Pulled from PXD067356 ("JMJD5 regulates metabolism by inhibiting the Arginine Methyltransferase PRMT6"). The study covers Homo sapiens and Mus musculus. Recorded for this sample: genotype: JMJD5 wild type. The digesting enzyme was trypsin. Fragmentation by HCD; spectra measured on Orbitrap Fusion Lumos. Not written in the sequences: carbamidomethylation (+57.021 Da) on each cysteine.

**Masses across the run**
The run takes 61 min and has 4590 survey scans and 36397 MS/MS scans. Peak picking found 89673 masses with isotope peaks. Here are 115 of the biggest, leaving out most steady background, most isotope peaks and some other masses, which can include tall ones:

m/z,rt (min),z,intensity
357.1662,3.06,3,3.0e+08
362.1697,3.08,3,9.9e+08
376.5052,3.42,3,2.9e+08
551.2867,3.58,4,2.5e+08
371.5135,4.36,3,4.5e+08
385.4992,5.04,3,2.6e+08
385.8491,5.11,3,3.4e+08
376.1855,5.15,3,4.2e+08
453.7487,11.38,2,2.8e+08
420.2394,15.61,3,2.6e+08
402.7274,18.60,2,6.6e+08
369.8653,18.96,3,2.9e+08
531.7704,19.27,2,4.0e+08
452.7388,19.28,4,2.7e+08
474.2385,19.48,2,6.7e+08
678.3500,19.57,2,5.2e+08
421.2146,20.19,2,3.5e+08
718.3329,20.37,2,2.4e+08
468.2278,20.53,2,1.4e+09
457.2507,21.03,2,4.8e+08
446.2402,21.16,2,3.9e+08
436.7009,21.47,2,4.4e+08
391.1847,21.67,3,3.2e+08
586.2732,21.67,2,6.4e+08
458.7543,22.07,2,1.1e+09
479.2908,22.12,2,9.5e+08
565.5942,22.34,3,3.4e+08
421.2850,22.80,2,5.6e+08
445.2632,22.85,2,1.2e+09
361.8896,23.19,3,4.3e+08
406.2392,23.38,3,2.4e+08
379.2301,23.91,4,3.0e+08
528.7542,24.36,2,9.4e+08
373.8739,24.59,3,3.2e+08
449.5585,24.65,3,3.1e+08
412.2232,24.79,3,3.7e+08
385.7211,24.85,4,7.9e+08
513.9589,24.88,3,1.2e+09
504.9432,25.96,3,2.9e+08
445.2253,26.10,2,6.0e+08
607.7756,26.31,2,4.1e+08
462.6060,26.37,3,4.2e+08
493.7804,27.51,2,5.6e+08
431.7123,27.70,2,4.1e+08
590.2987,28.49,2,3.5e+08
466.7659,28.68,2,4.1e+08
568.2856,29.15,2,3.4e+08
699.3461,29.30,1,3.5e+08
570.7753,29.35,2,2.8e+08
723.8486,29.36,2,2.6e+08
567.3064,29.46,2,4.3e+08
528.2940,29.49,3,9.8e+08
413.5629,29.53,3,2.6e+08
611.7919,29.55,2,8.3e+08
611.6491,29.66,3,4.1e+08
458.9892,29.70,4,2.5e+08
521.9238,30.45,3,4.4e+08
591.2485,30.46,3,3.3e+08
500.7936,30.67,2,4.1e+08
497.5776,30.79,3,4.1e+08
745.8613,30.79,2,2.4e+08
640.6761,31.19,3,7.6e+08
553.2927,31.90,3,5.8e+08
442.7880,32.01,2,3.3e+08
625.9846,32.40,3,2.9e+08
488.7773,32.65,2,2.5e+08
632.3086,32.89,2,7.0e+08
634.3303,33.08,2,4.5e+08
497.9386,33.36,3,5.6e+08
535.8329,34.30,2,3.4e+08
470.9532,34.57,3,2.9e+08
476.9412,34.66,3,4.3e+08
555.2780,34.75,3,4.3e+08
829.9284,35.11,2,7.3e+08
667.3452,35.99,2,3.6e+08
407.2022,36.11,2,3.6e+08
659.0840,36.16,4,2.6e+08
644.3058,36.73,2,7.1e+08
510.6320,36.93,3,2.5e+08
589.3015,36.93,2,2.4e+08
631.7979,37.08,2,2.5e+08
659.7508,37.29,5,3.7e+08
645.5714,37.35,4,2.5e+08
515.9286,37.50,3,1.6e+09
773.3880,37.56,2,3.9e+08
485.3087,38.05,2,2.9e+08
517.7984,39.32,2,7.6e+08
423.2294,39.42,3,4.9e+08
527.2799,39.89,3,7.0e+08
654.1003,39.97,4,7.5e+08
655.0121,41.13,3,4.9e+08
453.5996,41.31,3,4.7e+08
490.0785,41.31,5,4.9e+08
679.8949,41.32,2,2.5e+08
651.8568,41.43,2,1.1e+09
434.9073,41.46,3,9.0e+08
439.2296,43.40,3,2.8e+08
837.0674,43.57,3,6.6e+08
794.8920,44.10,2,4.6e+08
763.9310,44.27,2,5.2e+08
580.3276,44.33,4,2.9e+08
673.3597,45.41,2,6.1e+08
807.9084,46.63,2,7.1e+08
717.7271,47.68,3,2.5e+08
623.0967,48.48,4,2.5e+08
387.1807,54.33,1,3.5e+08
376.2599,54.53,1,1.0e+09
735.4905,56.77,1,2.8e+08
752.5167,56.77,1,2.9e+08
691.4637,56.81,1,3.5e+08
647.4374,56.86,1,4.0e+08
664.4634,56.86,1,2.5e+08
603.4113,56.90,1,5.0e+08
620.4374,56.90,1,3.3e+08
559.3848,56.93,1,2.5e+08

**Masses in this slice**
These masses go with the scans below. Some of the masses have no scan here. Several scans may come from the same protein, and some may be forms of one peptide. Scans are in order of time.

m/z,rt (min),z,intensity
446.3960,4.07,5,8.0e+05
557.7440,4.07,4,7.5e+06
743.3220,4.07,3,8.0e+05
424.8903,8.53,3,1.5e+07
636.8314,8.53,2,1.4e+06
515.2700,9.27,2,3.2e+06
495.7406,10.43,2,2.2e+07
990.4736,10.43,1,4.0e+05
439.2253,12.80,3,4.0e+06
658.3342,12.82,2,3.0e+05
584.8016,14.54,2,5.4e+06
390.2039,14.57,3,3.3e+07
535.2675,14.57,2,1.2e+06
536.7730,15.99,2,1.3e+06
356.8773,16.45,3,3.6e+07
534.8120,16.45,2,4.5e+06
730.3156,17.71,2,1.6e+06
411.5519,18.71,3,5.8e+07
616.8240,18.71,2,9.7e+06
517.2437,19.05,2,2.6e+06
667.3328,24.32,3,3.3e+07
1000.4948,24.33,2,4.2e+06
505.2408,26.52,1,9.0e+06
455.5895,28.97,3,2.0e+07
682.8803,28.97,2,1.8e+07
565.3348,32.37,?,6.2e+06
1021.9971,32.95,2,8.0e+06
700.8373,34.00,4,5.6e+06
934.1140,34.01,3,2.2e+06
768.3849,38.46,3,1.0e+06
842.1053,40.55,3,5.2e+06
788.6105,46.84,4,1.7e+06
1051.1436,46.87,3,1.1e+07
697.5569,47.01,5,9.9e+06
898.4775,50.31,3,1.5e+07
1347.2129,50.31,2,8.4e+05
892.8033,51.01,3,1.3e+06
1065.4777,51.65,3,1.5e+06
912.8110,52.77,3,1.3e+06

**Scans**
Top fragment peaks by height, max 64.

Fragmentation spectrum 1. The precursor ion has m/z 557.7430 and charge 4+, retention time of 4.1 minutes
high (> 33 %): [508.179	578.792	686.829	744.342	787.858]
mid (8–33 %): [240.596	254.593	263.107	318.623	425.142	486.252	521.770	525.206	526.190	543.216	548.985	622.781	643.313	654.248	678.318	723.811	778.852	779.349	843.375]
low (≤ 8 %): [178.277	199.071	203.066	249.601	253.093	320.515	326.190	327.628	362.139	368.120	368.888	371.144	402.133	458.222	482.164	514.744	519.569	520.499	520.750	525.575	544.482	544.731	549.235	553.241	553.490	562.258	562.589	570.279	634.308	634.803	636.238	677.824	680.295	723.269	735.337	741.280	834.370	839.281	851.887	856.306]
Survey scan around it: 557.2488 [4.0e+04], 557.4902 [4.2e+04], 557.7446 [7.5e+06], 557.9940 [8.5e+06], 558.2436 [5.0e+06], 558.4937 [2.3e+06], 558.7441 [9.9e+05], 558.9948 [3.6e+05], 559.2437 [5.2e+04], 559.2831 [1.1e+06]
Annotated peaks:
203.066,internal-SD
253.093,b2
254.593,b5-H2O++
318.623,b6-H2O++
327.628,b6++
362.139,b7-H2O++
368.120,b3
371.144,b7++
425.142,b4
458.222,y12+++
486.252,y8++
508.179,b5-H2O
521.770,y9++
525.575,y14+++
526.190,b5
553.241,prec-H2O++++
553.490,prec-NH3++++
570.279,y10-NH3++
578.792,y10++
634.308,y11-H2O++
634.803,y11-NH3++
636.238,b6-H2O
643.313,y11++
654.248,b6
677.824,y12-H2O++
678.318,y12-NH3++
686.829,y12++
723.269,b7-H2O
735.337,y13-H2O++
741.280,b7
744.342,y13++
778.852,y14-H2O++
779.349,y14-NH3++
787.858,y14++
839.281,b8-NH3
843.375,y15-NH3++
851.887,y15++
856.306,b8
Best candidate: HDDGTQSDSENAGAHRRCSK, very high, 99%

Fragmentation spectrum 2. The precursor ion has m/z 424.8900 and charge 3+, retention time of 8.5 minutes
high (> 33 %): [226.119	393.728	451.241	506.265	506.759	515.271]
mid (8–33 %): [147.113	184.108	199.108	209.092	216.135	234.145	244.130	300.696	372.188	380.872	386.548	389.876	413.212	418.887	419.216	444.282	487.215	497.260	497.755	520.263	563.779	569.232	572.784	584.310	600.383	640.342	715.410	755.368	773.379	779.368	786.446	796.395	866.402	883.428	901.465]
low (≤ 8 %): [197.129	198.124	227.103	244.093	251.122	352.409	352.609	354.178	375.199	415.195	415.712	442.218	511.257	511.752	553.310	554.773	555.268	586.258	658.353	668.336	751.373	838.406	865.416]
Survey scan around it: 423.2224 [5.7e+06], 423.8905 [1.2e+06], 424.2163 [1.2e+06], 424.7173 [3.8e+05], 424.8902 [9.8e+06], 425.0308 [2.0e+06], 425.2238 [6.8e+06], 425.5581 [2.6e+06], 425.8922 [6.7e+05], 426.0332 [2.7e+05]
Annotated peaks:
147.113,y1
216.135,a2
226.119,b2-H2O
227.103,b2-NH3
234.145,y2
244.093,internal-QD
244.130,b2
300.696,y5++
354.178,b3-H2O
372.188,b3
386.548,y10+++
393.728,y7++
415.195,b7++
418.887,prec-H2O+++
419.216,prec-NH3+++
444.282,y4
451.241,y8++
487.215,b4
506.265,y9-H2O++
506.759,y9-NH3++
511.257,b9-H2O++
511.752,b9-NH3++
515.271,y9++
520.263,b9++
554.773,b10-H2O++
555.268,b10-NH3++
563.779,b10++
600.383,y5
715.410,y6
786.446,y7
Best candidate: DKQDADRPLSK, very high, 99%

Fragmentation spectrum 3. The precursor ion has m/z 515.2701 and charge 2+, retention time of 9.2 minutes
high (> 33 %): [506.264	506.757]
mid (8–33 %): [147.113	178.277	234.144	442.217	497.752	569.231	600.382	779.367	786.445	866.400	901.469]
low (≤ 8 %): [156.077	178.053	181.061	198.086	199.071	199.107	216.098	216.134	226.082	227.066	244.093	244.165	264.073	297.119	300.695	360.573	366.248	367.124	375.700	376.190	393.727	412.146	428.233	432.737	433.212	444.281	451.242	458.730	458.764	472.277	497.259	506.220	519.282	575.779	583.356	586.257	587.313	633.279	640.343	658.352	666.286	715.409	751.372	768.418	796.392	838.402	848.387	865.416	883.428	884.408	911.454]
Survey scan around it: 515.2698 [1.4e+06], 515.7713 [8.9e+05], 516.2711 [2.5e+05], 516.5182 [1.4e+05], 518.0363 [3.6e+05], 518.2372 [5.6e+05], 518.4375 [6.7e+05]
Against scan 2, this peptide measures about 243.12 Da lighter. The peaks in common include that scan's y2, y4, y5, y5++, y6, y7, y7++ and y8++. Moved by the same mass, divided by the ion's charge: scan 2's b4 to 244.093 (b2 here), b10++ to 442.217 (b8++ here).
Annotated peaks:
147.113,y1
216.098,a2
216.134,y2-H2O
226.082,b2-H2O
227.066,b2-NH3
234.144,y2
244.093,b2
297.119,b3-H2O
300.695,y5++
393.727,y7++
412.146,b4-H2O
433.212,b8-H2O++
442.217,b8++
444.281,y4
451.242,y8++
506.264,prec-H2O++
506.757,prec-NH3++
569.231,b5-NH3
583.356,y5-NH3
586.257,b5
600.382,y5
666.286,b6-NH3
715.409,y6
779.367,b7-NH3
786.445,y7
796.392,b7
865.416,b8-H2O
866.400,b8-NH3
883.428,b8
901.469,y8
Best candidate: QDADRPLSK, very high, 99%

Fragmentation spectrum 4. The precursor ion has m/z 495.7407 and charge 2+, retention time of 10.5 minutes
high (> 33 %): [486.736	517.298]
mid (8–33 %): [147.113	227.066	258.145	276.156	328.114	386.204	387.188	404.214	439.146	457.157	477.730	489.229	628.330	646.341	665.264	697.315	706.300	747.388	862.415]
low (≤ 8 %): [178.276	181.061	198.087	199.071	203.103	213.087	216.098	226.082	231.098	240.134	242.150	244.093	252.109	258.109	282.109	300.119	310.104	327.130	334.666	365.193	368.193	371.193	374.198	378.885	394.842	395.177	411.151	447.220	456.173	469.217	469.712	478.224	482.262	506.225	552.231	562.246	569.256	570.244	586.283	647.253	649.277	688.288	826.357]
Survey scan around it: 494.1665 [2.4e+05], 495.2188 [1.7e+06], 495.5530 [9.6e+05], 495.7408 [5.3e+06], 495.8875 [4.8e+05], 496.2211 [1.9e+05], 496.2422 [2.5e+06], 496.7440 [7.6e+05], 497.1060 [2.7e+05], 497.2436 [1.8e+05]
Annotated peaks:
147.113,y1
203.103,internal-TE-CO
213.087,internal-TE-H2O
216.098,a2
226.082,b2-H2O
227.066,b2-NH3
231.098,internal-TE
242.150,internal-LQ
244.093,b2
258.109,internal-QE
258.145,y2-H2O
276.156,y2
327.130,b3-H2O
328.114,b3-NH3
365.193,y6-H2O++
371.193,internal-ELQ
374.198,y6++
386.204,y3-H2O
387.188,y3-NH3
404.214,y3
456.173,b4-H2O
457.157,b4-NH3
486.736,prec-H2O++
517.298,y4
569.256,b5-H2O
570.244,b5-NH3
628.330,y5-H2O
646.341,y5
697.315,b6-H2O
747.388,y6
826.357,b7-H2O
862.415,y7
Best candidate: QDTELQEK, very high, 99%
Likely also present: NHGPDSGIGSDNGEK (3+), giving b2 252.109, y4 447.220, y5 562.246, y6 649.277, b7 665.264, y7 706.300

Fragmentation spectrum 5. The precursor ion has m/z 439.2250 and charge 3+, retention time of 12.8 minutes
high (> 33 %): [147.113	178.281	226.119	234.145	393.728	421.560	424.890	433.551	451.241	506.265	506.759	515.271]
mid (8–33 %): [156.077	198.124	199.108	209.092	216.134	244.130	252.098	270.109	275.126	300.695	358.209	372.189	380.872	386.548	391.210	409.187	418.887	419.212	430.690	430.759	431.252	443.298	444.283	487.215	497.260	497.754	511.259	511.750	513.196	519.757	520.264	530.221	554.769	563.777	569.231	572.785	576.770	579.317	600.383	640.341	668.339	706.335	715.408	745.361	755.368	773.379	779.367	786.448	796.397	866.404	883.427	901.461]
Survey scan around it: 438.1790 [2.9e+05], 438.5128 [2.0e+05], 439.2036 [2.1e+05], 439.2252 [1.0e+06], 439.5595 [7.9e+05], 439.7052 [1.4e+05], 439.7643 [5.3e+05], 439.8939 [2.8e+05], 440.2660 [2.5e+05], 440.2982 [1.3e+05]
Against scan 2, this peptide measures about 43.01 Da heavier. Recurring here: that scan's y5, y5++, y6, y7, y7++, y8++, y9++ and y10+++. Shifted by that mass: scan 2's b4 to 530.221.
Annotated peaks:
147.113,y1
216.134,y2-H2O
234.145,y2
270.109,b2-NH3
300.695,y5++
358.209,y6++
372.189,internal-KQD
386.548,y10+++
393.728,y7++
433.551,prec-NH3+++
444.283,y4
451.241,y8++
506.265,y9-H2O++
506.759,y9-NH3++
513.196,b4-NH3
515.271,y9++
530.221,b4
576.770,b10-NH3++
579.317,y10++
600.383,y5
715.408,y6
786.448,y7
Best candidate: [Carbamyl]-DKQDADRPLSK, high, 90%

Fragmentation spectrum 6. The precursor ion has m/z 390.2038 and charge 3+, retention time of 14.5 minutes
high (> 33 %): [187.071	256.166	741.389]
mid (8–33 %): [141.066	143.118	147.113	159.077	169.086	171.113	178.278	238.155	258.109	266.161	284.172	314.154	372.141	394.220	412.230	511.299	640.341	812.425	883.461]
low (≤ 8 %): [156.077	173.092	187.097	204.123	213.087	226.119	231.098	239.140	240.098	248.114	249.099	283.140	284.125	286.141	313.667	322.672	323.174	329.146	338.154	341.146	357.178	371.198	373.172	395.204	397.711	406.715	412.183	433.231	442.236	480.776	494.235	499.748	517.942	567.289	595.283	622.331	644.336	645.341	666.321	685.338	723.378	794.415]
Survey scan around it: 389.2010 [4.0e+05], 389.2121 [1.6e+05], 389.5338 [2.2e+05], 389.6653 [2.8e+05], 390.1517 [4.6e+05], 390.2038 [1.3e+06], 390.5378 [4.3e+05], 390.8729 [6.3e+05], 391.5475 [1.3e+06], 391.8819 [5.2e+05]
Annotated peaks:
143.118,a2
147.113,y1
171.113,b2
258.109,internal-ADA
266.161,y2-H2O
284.172,y2
286.141,b3
329.146,internal-ADAA
357.178,b4
371.198,y6++
373.172,internal-AATE
394.220,y3-H2O
395.204,y3-NH3
397.711,y7-H2O++
406.715,y7++
412.230,y3
433.231,y8-H2O++
442.236,y8++
494.235,internal-EVQH
499.748,y9++
511.299,y4
622.331,y5-H2O
640.341,y5
723.378,y6-H2O
741.389,y6
794.415,y7-H2O
812.425,y7
883.461,y8
Best candidate: VADAATEVQHK, very high, 99%

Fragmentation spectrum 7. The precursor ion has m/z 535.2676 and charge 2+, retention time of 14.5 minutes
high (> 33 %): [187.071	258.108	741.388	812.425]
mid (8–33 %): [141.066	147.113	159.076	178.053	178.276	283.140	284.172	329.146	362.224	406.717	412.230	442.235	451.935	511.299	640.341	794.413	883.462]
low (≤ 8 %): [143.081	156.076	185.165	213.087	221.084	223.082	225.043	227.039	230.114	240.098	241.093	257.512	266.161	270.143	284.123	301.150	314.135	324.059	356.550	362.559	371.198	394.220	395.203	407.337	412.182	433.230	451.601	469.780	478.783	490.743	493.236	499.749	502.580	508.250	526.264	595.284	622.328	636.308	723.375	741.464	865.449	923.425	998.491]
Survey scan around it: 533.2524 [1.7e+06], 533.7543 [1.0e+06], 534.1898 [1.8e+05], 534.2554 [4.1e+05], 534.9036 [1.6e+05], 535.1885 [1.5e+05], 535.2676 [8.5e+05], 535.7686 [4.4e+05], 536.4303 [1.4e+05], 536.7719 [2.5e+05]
Against scan 6, the neutral mass is about 99.07 Da lighter. The two peak together, so the shorter may have broken off the longer in the ion source. The peaks in common include scan 6's y5, y6, y6++, y7, y7++, y8, y8++ and y9++. Shifted by that mass: scan 6's b3 to 187.071 (b2 here), b4 to 258.108 (b3 here).
Annotated peaks:
143.081,internal-AA
147.113,y1
159.076,a2
187.071,b2
230.114,a3
240.098,b3-H2O
258.108,b3
266.161,y2-H2O
284.172,y2
301.150,a4
329.146,b4
371.198,y6++
394.220,y3-H2O
395.203,y3-NH3
406.717,y7++
412.182,b5-H2O
412.230,y3
433.230,y8-H2O++
442.235,y8++
490.743,y9-H2O++
499.749,y9++
511.299,y4
526.264,prec-H2O++
622.328,y5-H2O
640.341,y5
723.375,y6-H2O
741.388,y6
794.413,y7-H2O
812.425,y7
865.449,y8-H2O
883.462,y8
923.425,b9
998.491,y9
Best candidate: ADAATEVQHK, very high, 99%

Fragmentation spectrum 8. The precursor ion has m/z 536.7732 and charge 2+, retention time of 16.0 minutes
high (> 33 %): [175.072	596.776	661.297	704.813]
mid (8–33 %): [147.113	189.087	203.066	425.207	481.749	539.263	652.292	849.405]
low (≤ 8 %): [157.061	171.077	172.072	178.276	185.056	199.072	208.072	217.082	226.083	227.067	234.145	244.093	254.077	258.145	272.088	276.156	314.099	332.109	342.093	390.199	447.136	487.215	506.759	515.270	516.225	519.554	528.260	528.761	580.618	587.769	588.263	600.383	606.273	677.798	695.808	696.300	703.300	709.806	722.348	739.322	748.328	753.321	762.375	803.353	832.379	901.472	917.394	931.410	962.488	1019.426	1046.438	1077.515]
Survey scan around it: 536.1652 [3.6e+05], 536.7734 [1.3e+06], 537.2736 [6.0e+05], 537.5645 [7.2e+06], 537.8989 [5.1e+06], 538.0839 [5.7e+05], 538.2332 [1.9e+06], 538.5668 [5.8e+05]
Annotated peaks: no ion series assigned
Best candidate: no peptide assigned

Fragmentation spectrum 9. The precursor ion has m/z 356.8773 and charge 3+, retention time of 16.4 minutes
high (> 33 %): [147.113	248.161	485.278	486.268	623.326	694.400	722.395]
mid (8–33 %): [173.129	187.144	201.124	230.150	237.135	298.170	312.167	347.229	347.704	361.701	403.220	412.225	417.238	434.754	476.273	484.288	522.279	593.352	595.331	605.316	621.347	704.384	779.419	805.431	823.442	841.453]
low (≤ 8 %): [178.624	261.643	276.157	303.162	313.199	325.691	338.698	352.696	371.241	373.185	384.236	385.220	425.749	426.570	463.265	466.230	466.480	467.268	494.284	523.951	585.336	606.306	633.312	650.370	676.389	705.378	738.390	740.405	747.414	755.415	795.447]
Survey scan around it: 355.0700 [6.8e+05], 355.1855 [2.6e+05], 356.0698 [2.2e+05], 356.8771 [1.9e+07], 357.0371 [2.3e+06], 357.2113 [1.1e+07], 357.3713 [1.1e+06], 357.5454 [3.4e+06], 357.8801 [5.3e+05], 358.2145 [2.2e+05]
Annotated peaks:
147.113,y1
173.129,a2
201.124,b2
230.150,y2-H2O
237.135,internal-HV
248.161,y2
347.229,y3
352.696,b6-H2O++
361.701,b6++
371.241,internal-TIR
385.220,internal-IRD
425.749,y7-H2O++
434.754,y7++
476.273,y8-H2O++
484.288,y4
485.278,y8++
486.268,internal-TIRD
522.279,internal-IRDH
585.336,b5
694.400,a6
704.384,b6-H2O
722.395,b6
738.390,y6-NH3
755.415,y6
Best candidate: VTIRDHVTK, very high, 99%

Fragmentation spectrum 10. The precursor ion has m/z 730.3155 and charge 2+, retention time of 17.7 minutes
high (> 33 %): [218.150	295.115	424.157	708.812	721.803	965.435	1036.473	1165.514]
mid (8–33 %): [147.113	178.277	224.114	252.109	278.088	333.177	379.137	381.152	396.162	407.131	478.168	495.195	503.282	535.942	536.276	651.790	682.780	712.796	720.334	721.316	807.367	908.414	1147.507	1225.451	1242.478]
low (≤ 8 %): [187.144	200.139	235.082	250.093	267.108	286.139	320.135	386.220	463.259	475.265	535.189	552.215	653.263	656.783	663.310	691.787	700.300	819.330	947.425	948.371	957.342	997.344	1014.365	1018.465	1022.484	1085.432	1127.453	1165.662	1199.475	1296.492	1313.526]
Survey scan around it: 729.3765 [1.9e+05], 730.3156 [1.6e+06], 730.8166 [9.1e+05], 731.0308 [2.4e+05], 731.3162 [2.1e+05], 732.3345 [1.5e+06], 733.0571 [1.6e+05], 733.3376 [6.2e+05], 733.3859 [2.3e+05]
Annotated peaks:
147.113,y1
200.139,y2-H2O
218.150,y2
267.108,internal-HE
278.088,b2-NH3
286.139,internal-GID
295.115,b2
333.177,y3
396.162,a3
407.131,b3-NH3
424.157,b3
478.168,b4-NH3
495.195,b4
503.282,y5
535.189,b5-NH3
552.215,b5
651.790,y13++
653.263,b6
663.310,y6
720.334,y7
721.316,prec-H2O++
721.803,prec-NH3++
807.367,y8
908.414,y9
947.425,y10-H2O
957.342,b9
965.435,y10
997.344,b10-NH3
1014.365,b10
1018.465,y11-H2O
1036.473,y11
1127.453,b11
1147.507,y12-H2O
1165.514,y12
1225.451,b12-NH3
1242.478,b12
1296.492,b13-NH3
1313.526,b13
Best candidate: [Carbamyl]-NHEAGTSGCGIDAK, moderate, 80% or something unlisted, very low, 20%

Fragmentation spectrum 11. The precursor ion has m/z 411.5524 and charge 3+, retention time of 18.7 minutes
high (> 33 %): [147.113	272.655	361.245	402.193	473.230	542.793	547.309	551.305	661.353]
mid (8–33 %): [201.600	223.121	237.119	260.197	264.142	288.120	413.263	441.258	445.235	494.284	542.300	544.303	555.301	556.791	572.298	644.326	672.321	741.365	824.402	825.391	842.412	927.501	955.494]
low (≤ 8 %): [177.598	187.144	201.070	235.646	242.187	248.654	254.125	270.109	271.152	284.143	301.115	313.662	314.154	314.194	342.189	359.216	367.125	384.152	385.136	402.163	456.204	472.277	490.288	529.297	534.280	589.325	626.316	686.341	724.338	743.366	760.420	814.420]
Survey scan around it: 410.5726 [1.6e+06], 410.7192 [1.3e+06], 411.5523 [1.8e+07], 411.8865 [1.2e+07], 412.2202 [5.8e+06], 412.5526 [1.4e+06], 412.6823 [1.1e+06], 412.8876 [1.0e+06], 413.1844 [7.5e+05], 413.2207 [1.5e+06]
Annotated peaks:
147.113,y1
201.600,b3++
237.119,b4++
242.187,y2-H2O
260.197,y2
270.109,internal-GET-H2O
271.152,internal-NR
288.120,internal-GET
301.115,internal-NGE
342.189,internal-NRA
361.245,y3
402.163,internal-NGET
402.193,b3
441.258,internal-NRAV
445.235,a4
456.204,b4-NH3
472.277,y4-H2O
473.230,b4
490.288,y4
494.284,y9++
529.297,y5-H2O
542.300,y10-H2O++
542.793,y10-NH3++
544.303,a5
547.309,y5
551.305,y10++
572.298,b5
644.326,y6-NH3
661.353,y6
686.341,b6
743.366,b7
760.420,y7
Best candidate: MNRAVNGETLK, very high, 99%

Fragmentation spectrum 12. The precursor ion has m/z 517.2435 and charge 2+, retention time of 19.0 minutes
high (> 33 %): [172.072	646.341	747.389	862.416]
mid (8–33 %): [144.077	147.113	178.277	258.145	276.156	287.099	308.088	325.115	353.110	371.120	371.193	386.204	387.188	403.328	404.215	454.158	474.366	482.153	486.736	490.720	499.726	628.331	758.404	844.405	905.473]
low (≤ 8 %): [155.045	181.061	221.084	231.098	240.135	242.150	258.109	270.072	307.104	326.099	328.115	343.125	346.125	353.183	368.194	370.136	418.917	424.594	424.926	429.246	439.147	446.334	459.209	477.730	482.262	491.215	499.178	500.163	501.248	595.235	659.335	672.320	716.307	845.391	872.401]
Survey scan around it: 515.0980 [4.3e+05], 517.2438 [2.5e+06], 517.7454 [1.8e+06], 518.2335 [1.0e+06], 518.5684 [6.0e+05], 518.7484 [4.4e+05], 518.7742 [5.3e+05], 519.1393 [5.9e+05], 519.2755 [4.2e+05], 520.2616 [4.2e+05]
Compared with scan 4, this peptide measures about 43.01 Da heavier. Shared peaks include that scan's y1, y2, y3, y5, y6 and y7. Moved by the same mass: scan 4's b2 to 287.099.
Annotated peaks:
144.077,a1
147.113,y1
172.072,b1
231.098,internal-TE
242.150,internal-LQ
258.109,internal-QE
258.145,y2-H2O
270.072,b2-NH3
276.156,y2
287.099,b2
328.115,internal-DTE-H2O
346.125,internal-DTE
353.183,internal-ELQ-H2O
370.136,b3-H2O
371.120,b3-NH3
371.193,internal-ELQ
386.204,y3-H2O
387.188,y3-NH3
404.215,y3
459.209,internal-DTEL
499.178,b4-H2O
500.163,b4-NH3
628.331,y5-H2O
646.341,y5
747.389,y6
844.405,y7-H2O
845.391,y7-NH3
862.416,y7
Best candidate: [Carbamyl]-QDTELQEK, high, 85% or something unlisted, very low, 15%

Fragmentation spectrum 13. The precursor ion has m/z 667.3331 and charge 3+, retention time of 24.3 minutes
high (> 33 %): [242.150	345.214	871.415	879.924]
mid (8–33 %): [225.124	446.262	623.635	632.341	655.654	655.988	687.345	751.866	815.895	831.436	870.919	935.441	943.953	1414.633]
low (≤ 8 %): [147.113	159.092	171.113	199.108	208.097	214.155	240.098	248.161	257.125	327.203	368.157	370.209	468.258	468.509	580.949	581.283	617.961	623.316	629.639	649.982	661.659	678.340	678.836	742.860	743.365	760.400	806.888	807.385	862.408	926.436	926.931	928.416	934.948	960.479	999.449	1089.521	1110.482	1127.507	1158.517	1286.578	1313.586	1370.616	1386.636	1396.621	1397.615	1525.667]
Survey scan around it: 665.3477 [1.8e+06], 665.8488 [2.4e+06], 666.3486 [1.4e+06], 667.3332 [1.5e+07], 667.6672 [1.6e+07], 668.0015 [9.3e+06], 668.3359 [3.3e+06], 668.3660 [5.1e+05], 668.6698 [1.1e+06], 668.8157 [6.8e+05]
Annotated peaks:
147.113,y1
159.092,immonium W
171.113,internal-TP-CO
199.108,internal-TP
214.155,a2
225.124,b2-NH3
242.150,b2
248.161,y2
257.125,internal-QQ
327.203,y3-H2O
345.214,y3
370.209,b3
446.262,y4
623.316,y10++
629.639,y15+++
632.341,y5
661.659,prec-NH3+++
678.340,y11-H2O++
678.836,y11-NH3++
687.345,y11++
742.860,y12-H2O++
743.365,y12-H2O++ isotope
751.866,y12++
760.400,y6
806.888,y13-H2O++
807.385,y13-NH3++
815.895,y13++
831.436,y7
870.919,y14-H2O++
871.415,y14-NH3++
879.924,y14++
934.948,y15-H2O++
935.441,y15-NH3++
943.953,y15++
960.479,y8
1089.521,y9
Best candidate: LQQQEQREEAQWTPTK, very high, 99%

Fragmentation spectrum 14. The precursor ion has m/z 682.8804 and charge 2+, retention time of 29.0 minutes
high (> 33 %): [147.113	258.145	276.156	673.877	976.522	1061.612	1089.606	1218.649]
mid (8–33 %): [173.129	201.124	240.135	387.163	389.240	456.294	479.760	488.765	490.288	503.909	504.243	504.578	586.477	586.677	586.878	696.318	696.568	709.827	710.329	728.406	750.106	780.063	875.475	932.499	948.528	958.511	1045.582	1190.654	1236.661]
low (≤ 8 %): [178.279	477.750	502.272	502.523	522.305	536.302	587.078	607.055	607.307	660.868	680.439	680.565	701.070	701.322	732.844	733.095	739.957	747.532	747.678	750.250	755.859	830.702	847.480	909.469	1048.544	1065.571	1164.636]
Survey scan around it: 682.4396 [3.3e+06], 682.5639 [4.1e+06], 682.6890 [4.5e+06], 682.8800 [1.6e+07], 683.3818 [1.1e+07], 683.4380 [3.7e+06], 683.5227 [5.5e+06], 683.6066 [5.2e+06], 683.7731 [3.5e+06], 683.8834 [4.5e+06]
Annotated peaks:
147.113,y1
173.129,a2
201.124,b2
258.145,y2-H2O
276.156,y2
389.240,y3
456.294,b4
479.760,b9-H2O++
488.765,b9++
490.288,y4
536.302,b10-H2O++
673.877,prec-H2O++
728.406,b7
847.480,a8
875.475,b8
909.469,y8
948.528,a9
958.511,b9-H2O
976.522,b9
1048.544,y9-NH3
1061.612,a10
1065.571,y9
1089.606,b10
1164.636,y10
1190.654,a11
1218.649,b11
Best candidate: SLVRQGSFTIEK, very high, 99%

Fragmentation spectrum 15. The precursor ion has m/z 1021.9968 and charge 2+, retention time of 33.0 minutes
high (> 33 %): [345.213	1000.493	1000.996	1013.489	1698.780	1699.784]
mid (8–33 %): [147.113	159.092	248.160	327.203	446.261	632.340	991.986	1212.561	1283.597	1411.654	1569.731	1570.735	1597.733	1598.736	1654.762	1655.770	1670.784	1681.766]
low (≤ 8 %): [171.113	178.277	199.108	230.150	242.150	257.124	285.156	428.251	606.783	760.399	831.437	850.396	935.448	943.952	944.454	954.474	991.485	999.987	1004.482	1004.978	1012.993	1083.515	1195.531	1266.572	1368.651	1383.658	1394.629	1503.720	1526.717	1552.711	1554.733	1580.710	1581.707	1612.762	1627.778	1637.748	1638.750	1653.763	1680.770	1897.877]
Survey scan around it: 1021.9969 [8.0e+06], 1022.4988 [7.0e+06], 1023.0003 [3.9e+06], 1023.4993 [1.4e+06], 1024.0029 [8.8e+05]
Against scan 13, the neutral mass is about 43.00 Da heavier. Recurring here: scan 13's y1, y2, y3, y4, y5, y6, y7 and y15++. Shifted by that mass: that scan's b2 to 285.156.
Annotated peaks:
147.113,y1
159.092,immonium W
171.113,internal-TP-CO
199.108,internal-TP
230.150,y2-H2O
248.160,y2
257.124,internal-QQ
285.156,b2
327.203,y3-H2O
345.213,y3
428.251,y4-H2O
446.261,y4
606.783,b9++
632.340,y5
760.399,y6
831.437,y7
935.448,y15-NH3++
943.952,y15++
944.454,y15++ isotope
954.474,b7
1012.993,prec-H2O++
1013.489,prec-NH3++
1083.515,b8
1195.531,b9-NH3
1212.561,b9
1266.572,b10-NH3
1283.597,b10
1383.658,a11
1394.629,b11-NH3
1411.654,b11
1569.731,a12
1570.735,a12 isotope
1580.710,b12-NH3
1581.707,b12-NH3 isotope
1597.733,b12
1598.736,b12 isotope
1612.762,y13-H2O
1670.784,a13
1680.770,b13-H2O
1681.766,b13-NH3
1698.780,b13
1699.784,b13 isotope
Best candidate: [Carbamyl]-LQQQEQREEAQWTPTK, high, 90%

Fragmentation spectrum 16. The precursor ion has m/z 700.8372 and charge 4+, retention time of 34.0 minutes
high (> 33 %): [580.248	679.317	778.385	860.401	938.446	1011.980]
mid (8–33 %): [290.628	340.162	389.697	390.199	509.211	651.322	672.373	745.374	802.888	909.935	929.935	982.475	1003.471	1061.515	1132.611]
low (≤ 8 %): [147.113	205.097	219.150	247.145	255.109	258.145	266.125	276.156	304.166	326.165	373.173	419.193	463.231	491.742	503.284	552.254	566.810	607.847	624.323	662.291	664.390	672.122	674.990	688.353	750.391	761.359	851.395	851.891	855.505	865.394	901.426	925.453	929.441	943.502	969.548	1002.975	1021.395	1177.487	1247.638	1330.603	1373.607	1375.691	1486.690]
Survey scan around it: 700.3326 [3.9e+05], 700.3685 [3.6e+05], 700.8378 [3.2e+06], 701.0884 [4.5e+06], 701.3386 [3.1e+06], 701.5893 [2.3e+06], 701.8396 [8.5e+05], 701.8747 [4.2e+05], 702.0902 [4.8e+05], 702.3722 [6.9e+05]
Annotated peaks:
147.113,y1
205.097,internal-FG
219.150,internal-VF-CO
247.145,internal-VF
255.109,b4++
258.145,y2-H2O
266.125,b2
276.156,y2
290.628,b5++
304.166,internal-VFG
340.162,b6++
373.173,y3-NH3
389.697,b7++
390.199,y3
419.193,internal-FGVD
463.231,b8++
491.742,b9++
503.284,y4
509.211,b4
552.254,a5
566.810,y9++
580.248,b5
624.323,y10++
651.322,a6
662.291,b6-NH3
674.990,y17+++
679.317,b6
688.353,y11++
745.374,y12++
750.391,a7
761.359,b7-NH3
778.385,b7
802.888,y13++
851.395,y14-H2O++
851.891,y14-NH3++
855.505,y7
860.401,y14++
901.426,y15-NH3++
909.935,y15++
925.453,b8
929.441,y16-H2O++
929.935,y16-NH3++
938.446,y16++
969.548,y8
982.475,b9
1002.975,y17-H2O++
1003.471,y17-NH3++
1011.980,y17++
1061.515,y18++
1132.611,y9
1247.638,y10
1375.691,y11
Best candidate: HQDQAVVFGVDDNQDYNRPVINEK, very high, 99%

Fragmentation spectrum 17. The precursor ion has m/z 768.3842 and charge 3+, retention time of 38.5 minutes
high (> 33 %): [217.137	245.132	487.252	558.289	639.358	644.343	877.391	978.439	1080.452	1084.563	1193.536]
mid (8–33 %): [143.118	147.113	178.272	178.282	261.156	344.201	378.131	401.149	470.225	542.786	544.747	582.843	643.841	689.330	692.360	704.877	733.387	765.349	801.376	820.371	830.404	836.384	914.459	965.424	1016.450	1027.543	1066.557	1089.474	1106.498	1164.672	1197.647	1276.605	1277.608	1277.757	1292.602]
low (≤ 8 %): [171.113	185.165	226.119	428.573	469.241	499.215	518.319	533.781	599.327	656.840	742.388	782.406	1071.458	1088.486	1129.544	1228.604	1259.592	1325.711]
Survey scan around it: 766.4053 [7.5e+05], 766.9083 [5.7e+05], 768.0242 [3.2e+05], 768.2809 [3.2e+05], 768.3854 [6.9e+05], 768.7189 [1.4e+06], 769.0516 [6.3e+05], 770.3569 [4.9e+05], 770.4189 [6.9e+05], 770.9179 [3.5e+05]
Annotated peaks:
143.118,internal-LG-CO
147.113,y1
171.113,internal-LG
261.156,y2
469.241,y4-H2O
470.225,y4-NH3
487.252,y4
499.215,internal-PGTQD
533.781,b11-H2O++
542.786,b11++
544.747,y10-H2O++
558.289,b6
599.327,b12++
689.330,y6
704.877,b14-H2O++
733.387,b15-H2O++
742.388,b15++
801.376,b8
820.371,y7
877.391,y8
914.459,b9
978.439,y9
1027.543,b10
1066.557,b11-H2O
1084.563,b11
1088.486,y10-H2O
1089.474,y10-NH3
1106.498,y10
1197.647,b12
1276.605,y12
1277.608,y12 isotope
1325.711,b13
Best candidate: KSSPGTQDLLGIQTGMMAPENK, very high, 99%

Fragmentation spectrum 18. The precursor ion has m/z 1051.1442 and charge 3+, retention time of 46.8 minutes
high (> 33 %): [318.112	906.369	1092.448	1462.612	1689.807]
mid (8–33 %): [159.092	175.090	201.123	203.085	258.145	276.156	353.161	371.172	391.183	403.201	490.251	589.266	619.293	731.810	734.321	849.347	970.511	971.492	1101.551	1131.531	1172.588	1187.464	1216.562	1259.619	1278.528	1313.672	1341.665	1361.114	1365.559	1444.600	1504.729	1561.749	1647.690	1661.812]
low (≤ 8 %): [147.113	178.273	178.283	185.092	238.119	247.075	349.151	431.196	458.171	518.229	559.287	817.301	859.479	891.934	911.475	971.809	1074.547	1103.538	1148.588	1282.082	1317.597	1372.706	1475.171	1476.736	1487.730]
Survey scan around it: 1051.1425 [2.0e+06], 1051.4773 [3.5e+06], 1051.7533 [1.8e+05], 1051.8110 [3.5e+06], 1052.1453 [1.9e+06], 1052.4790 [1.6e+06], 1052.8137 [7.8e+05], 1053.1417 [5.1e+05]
Annotated peaks:
147.113,y1
159.092,immonium W
175.090,a2
185.092,internal-PS
201.123,internal-IS
203.085,b2
247.075,internal-MD
258.145,y2-H2O
276.156,y2
318.112,b3
349.151,internal-YGQ
353.161,internal-PSW-H2O
371.172,internal-PSW
391.183,y3
403.201,a4
431.196,b4
490.251,y4
518.229,b5
559.287,internal-PLYGQ
589.266,b6
619.293,y5
731.810,y12++
734.321,y6
849.347,y7
906.369,y8
1092.448,y9
1103.538,a11
1131.531,b11
1216.562,y21++
1278.528,y10
1282.082,y22++
1313.672,a13
1317.597,y23++
1341.665,b13
1361.114,y24++
1365.559,y11
1444.600,y12-H2O
1462.612,y12
1475.171,y26++
1476.736,a14
1504.729,b14
1561.749,b15
1647.690,y14
1661.812,a16
1689.807,b16
Best candidate: AMDISAMPRGTPLYGQPSWWGDDEVDEK, very high, 99%

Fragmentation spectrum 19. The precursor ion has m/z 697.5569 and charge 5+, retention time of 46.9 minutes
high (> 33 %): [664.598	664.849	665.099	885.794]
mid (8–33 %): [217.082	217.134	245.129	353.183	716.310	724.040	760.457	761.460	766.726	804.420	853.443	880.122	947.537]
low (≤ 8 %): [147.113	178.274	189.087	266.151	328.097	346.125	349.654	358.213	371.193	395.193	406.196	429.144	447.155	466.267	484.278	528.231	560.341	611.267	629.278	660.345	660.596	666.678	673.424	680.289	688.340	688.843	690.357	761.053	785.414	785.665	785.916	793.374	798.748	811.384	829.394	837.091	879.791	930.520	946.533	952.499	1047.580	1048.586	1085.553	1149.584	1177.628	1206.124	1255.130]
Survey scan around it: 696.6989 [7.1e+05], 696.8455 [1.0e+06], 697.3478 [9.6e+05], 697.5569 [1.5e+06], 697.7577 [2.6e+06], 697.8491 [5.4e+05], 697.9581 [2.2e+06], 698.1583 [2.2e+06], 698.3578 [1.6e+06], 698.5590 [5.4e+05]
Annotated peaks:
147.113,y1
189.087,a2
217.082,b2
346.125,b3
358.213,internal-IPF
371.193,internal-PSVS
484.278,internal-PSVSI
611.267,b6-H2O
629.278,b6
666.678,y18+++
690.357,y19+++
716.310,b7
724.040,y20+++
766.726,y21+++
804.420,y22+++
811.384,b8-H2O
829.394,b8
853.443,y23+++
885.794,y24+++
952.499,y26+++
1085.553,y20++
1149.584,y21++
1206.124,y22++
Best candidate: SEEPSVSIPFLQTALLRSSGSLGHRPSQEMDK, high, 90%

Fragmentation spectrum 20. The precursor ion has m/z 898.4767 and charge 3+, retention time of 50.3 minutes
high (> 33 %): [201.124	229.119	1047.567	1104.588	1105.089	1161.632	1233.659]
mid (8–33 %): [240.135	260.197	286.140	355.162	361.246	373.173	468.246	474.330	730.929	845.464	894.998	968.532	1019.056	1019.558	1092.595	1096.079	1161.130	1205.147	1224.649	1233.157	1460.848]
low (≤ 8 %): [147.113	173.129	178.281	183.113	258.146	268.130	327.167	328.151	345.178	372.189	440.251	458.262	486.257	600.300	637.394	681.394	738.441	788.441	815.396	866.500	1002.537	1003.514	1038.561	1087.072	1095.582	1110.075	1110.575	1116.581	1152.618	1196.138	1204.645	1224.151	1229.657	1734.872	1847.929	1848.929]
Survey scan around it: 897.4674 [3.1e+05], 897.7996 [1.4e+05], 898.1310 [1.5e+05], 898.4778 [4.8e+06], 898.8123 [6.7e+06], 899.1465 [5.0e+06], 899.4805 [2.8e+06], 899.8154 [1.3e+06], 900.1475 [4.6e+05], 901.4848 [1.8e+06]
Annotated peaks:
147.113,y1
201.124,a2
229.119,b2
258.146,a3
260.197,y2
268.130,b3-H2O
286.140,b3
345.178,a4
355.162,b4-H2O
361.246,y3
372.189,internal-GSLN
373.173,b4
458.262,a5
468.246,b5-H2O
474.330,y4
486.257,b5
600.300,b6
637.394,y5
681.394,y11++
730.929,y12++
738.441,y6
788.441,y13++
845.464,y14++
866.500,y7
894.998,y15++
968.532,y16++
1019.056,y17++
1019.558,y17++ isotope
1038.561,y18-H2O++
1047.567,y18++
1092.595,y9
1095.582,y19-H2O++
1096.079,y19-NH3++
1104.588,y19++
1105.089,y19++ isotope
1152.618,y20-NH3++
1161.130,y20++
1161.632,y20++ isotope
1196.138,y21-NH3++
1204.645,y21++
1205.147,y21++ isotope
1224.151,y22-H2O++
1224.649,y22-NH3++
1233.157,y22++
1233.659,y22++ isotope
1460.848,y12
Best candidate: DLGSLNGTFVNDVRIPEQTYITLK, very high, 99%

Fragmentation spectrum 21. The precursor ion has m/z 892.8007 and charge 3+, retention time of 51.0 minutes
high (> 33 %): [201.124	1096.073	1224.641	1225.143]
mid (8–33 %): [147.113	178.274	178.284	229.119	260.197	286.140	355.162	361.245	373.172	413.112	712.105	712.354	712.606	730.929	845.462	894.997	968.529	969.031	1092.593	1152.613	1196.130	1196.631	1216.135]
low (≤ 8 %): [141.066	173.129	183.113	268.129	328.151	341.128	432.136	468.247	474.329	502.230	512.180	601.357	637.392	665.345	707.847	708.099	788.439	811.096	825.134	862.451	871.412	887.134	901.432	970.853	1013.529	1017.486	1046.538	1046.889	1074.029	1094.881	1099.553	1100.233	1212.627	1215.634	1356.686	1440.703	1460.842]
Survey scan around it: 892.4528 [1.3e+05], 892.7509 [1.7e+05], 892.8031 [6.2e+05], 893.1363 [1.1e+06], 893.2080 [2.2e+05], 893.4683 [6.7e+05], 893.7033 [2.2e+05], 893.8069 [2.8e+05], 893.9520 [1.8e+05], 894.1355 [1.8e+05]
Compared with scan 20, the neutral mass is about 17.03 Da lighter. The peaks in common include that scan's y5, y9, y12, y12++, y13++, y14++, y15++ and y16++. Shifted by that mass, divided by the ion's charge: scan 20's y19++ to 1096.073, y20++ to 1152.613, y21++ to 1196.130, y22++ to 1224.641.
Annotated peaks:
147.113,y1
201.124,a2
229.119,b2
260.197,y2
268.129,b3-H2O
286.140,b3
355.162,b4-H2O
361.245,y3
373.172,b4
468.247,b5-H2O
474.329,y4
637.392,y5
730.929,y12++
788.439,y13++
845.462,y14++
894.997,y15++
968.529,y16++
969.031,y16++ isotope
1092.593,y9
1096.073,y19++
1152.613,y20++
1196.130,y21++
1196.631,y21++ isotope
1215.634,y22-H2O++
1216.135,y22-NH3++
1224.641,y22++
1225.143,y22++ isotope
1460.842,y12
Best candidate: DLGSLN[Ammonia-loss]GTFVNDVRIPEQTYITLK, moderate, 70% or something unlisted, very low, 30%

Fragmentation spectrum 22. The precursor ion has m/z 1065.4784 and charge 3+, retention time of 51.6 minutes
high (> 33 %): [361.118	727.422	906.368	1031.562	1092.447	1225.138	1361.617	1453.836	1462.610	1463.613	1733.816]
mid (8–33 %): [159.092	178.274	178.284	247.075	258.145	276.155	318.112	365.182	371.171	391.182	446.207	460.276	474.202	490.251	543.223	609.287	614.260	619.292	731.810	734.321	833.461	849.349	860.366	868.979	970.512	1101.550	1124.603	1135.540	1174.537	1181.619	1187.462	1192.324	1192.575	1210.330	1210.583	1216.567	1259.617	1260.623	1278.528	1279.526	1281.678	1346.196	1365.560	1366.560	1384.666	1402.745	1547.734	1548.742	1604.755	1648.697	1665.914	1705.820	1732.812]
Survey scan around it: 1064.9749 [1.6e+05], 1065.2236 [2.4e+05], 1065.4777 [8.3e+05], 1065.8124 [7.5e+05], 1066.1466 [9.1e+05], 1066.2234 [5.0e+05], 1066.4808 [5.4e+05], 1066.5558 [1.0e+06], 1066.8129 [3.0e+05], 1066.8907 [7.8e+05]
Against scan 18, the neutral mass is about 43.00 Da heavier. The peaks in common include scan 18's y7, y8, y9, y10, y11, y12, y12++ and y21++. Moved by the same mass: that scan's b3 to 361.118, b4 to 474.202, b11 to 1174.537, b13 to 1384.666, b14 to 1547.734.
Annotated peaks:
159.092,immonium W
247.075,internal-MD
258.145,y2-H2O
276.155,y2
361.118,b3
371.171,internal-PSW
391.182,y3
446.207,a4
474.202,b4
490.251,y4
543.223,b5-H2O
614.260,b6-H2O
619.292,y5
731.810,y12++
734.321,y6
849.349,y7
860.366,b8
906.368,y8
1092.447,y9
1174.537,b11
1216.567,y21++
1278.528,y10
1279.526,y10 isotope
1365.560,y11
1366.560,y11 isotope
1384.666,b13
1462.610,y12
1463.613,y12 isotope
1547.734,b14
1548.742,b14 isotope
1604.755,b15
1732.812,b16
1733.816,b16 isotope
Best candidate: [Carbamyl]-AMDISAMPRGTPLYGQPSWWGDDEVDEK, moderate, 75% or something unlisted, very low, 25%

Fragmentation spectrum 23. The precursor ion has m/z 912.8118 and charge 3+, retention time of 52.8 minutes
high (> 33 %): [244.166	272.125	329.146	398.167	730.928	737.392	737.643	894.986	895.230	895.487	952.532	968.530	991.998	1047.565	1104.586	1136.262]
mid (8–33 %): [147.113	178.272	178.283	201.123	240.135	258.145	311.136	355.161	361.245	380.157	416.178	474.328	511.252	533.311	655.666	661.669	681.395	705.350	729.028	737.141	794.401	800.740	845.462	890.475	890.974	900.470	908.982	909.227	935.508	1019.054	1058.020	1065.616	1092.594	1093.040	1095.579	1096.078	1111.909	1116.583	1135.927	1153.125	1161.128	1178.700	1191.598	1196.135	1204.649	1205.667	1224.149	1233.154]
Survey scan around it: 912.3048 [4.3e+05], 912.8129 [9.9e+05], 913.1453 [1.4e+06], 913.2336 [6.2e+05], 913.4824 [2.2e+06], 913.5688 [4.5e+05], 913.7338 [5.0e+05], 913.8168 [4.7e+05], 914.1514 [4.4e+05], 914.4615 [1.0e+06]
Compared with scan 20, the neutral mass is about 43.01 Da heavier. Shared peaks include that scan's y14++, y16++, y17++, y18++, y19++, y20++, y21++ and y22++. Shifted by that mass: that scan's b2 to 272.125, b3 to 329.146, b4 to 416.178.
Annotated peaks:
147.113,y1
201.123,internal-SL
240.135,internal-LGS-H2O
258.145,internal-LGS
272.125,b2
311.136,b3-H2O
329.146,b3
355.161,internal-PEQ
361.245,y3
398.167,b4-H2O
416.178,b4
474.328,y4
511.252,b5-H2O
681.395,y11++
730.928,y12++
845.462,y14++
968.530,y16++
1019.054,y17++
1047.565,y18++
1092.594,y9
1095.579,y19-H2O++
1096.078,y19-NH3++
1104.586,y19++
1161.128,y20++
1196.135,y21-NH3++
1204.649,y21++
1205.667,y10
1224.149,y22-H2O++
1233.154,y22++
Best candidate: [Carbamyl]-DLGSLNGTFVNDVRIPEQTYITLK, moderate, 75% or something unlisted, very low, 25%

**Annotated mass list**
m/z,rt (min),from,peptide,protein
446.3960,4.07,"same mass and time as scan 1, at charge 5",HDDGTQSDSENAGAHRRCSK,CEP170
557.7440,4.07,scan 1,HDDGTQSDSENAGAHRRCSK,CEP170
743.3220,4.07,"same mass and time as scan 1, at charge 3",HDDGTQSDSENAGAHRRCSK,CEP170
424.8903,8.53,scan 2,DKQDADRPLSK,CEP170
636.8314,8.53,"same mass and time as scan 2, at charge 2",DKQDADRPLSK,CEP170
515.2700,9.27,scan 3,QDADRPLSK,CEP170
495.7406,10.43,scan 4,QDTELQEK,CEP170
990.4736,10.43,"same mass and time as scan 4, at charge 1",QDTELQEK,CEP170
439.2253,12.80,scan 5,[Carbamyl]-DKQDADRPLSK,CEP170
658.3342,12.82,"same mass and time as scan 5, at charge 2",[Carbamyl]-DKQDADRPLSK,CEP170
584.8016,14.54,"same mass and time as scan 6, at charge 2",VADAATEVQHK,CEP170
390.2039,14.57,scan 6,VADAATEVQHK,CEP170
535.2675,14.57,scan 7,ADAATEVQHK,CEP170
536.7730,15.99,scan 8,unlabelled,-
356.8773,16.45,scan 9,VTIRDHVTK,CEP170
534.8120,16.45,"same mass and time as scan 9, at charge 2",VTIRDHVTK,CEP170
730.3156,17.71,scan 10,[Carbamyl]-NHEAGTSGCGIDAK (uncertain),"CEP170, if the peptide is right"
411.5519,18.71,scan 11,MNRAVNGETLK,CEP170
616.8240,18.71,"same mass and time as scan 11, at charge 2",MNRAVNGETLK,CEP170
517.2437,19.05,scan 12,[Carbamyl]-QDTELQEK,CEP170
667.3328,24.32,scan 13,LQQQEQREEAQWTPTK,CEP170
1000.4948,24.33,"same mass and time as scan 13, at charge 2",LQQQEQREEAQWTPTK,CEP170
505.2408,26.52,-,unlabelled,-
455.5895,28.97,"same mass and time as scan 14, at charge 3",SLVRQGSFTIEK,CEP170
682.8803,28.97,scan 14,SLVRQGSFTIEK,CEP170
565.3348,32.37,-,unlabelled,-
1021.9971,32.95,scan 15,[Carbamyl]-LQQQEQREEAQWTPTK,CEP170
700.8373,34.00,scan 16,HQDQAVVFGVDDNQDYNRPVINEK,a variant or close relative of CEP170
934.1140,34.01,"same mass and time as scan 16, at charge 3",HQDQAVVFGVDDNQDYNRPVINEK,a variant or close relative of CEP170
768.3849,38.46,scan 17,KSSPGTQDLLGIQTGMMAPENK,CEP170
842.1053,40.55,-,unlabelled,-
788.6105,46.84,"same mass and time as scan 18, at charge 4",AMDISAMPRGTPLYGQPSWWGDDEVDEK,CEP170
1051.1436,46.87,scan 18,AMDISAMPRGTPLYGQPSWWGDDEVDEK,CEP170
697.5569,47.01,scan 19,SEEPSVSIPFLQTALLRSSGSLGHRPSQEMDK,CEP170
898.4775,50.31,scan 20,DLGSLNGTFVNDVRIPEQTYITLK,CEP170
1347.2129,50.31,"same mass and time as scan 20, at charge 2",DLGSLNGTFVNDVRIPEQTYITLK,CEP170
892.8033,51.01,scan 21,DLGSLN[Ammonia-loss]GTFVNDVRIPEQTYITLK (uncertain),"CEP170, if the peptide is right"
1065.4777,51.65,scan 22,[Carbamyl]-AMDISAMPRGTPLYGQPSWWGDDEVDEK (uncertain),"CEP170, if the peptide is right"
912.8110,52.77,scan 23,[Carbamyl]-DLGSLNGTFVNDVRIPEQTYITLK (uncertain),"CEP170, if the peptide is right"

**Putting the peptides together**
- Scans 1, 2, 3, 4, 5, 6, 7, 9, 11, 12, 13, 14, 15, 16, 17, 18, 19 and 20: 15 peptides of Centrosomal protein of 170 kDa (CEP170, Q5SW79) or of its close relatives. Scans 10, 21, 22 and 23 may belong here too.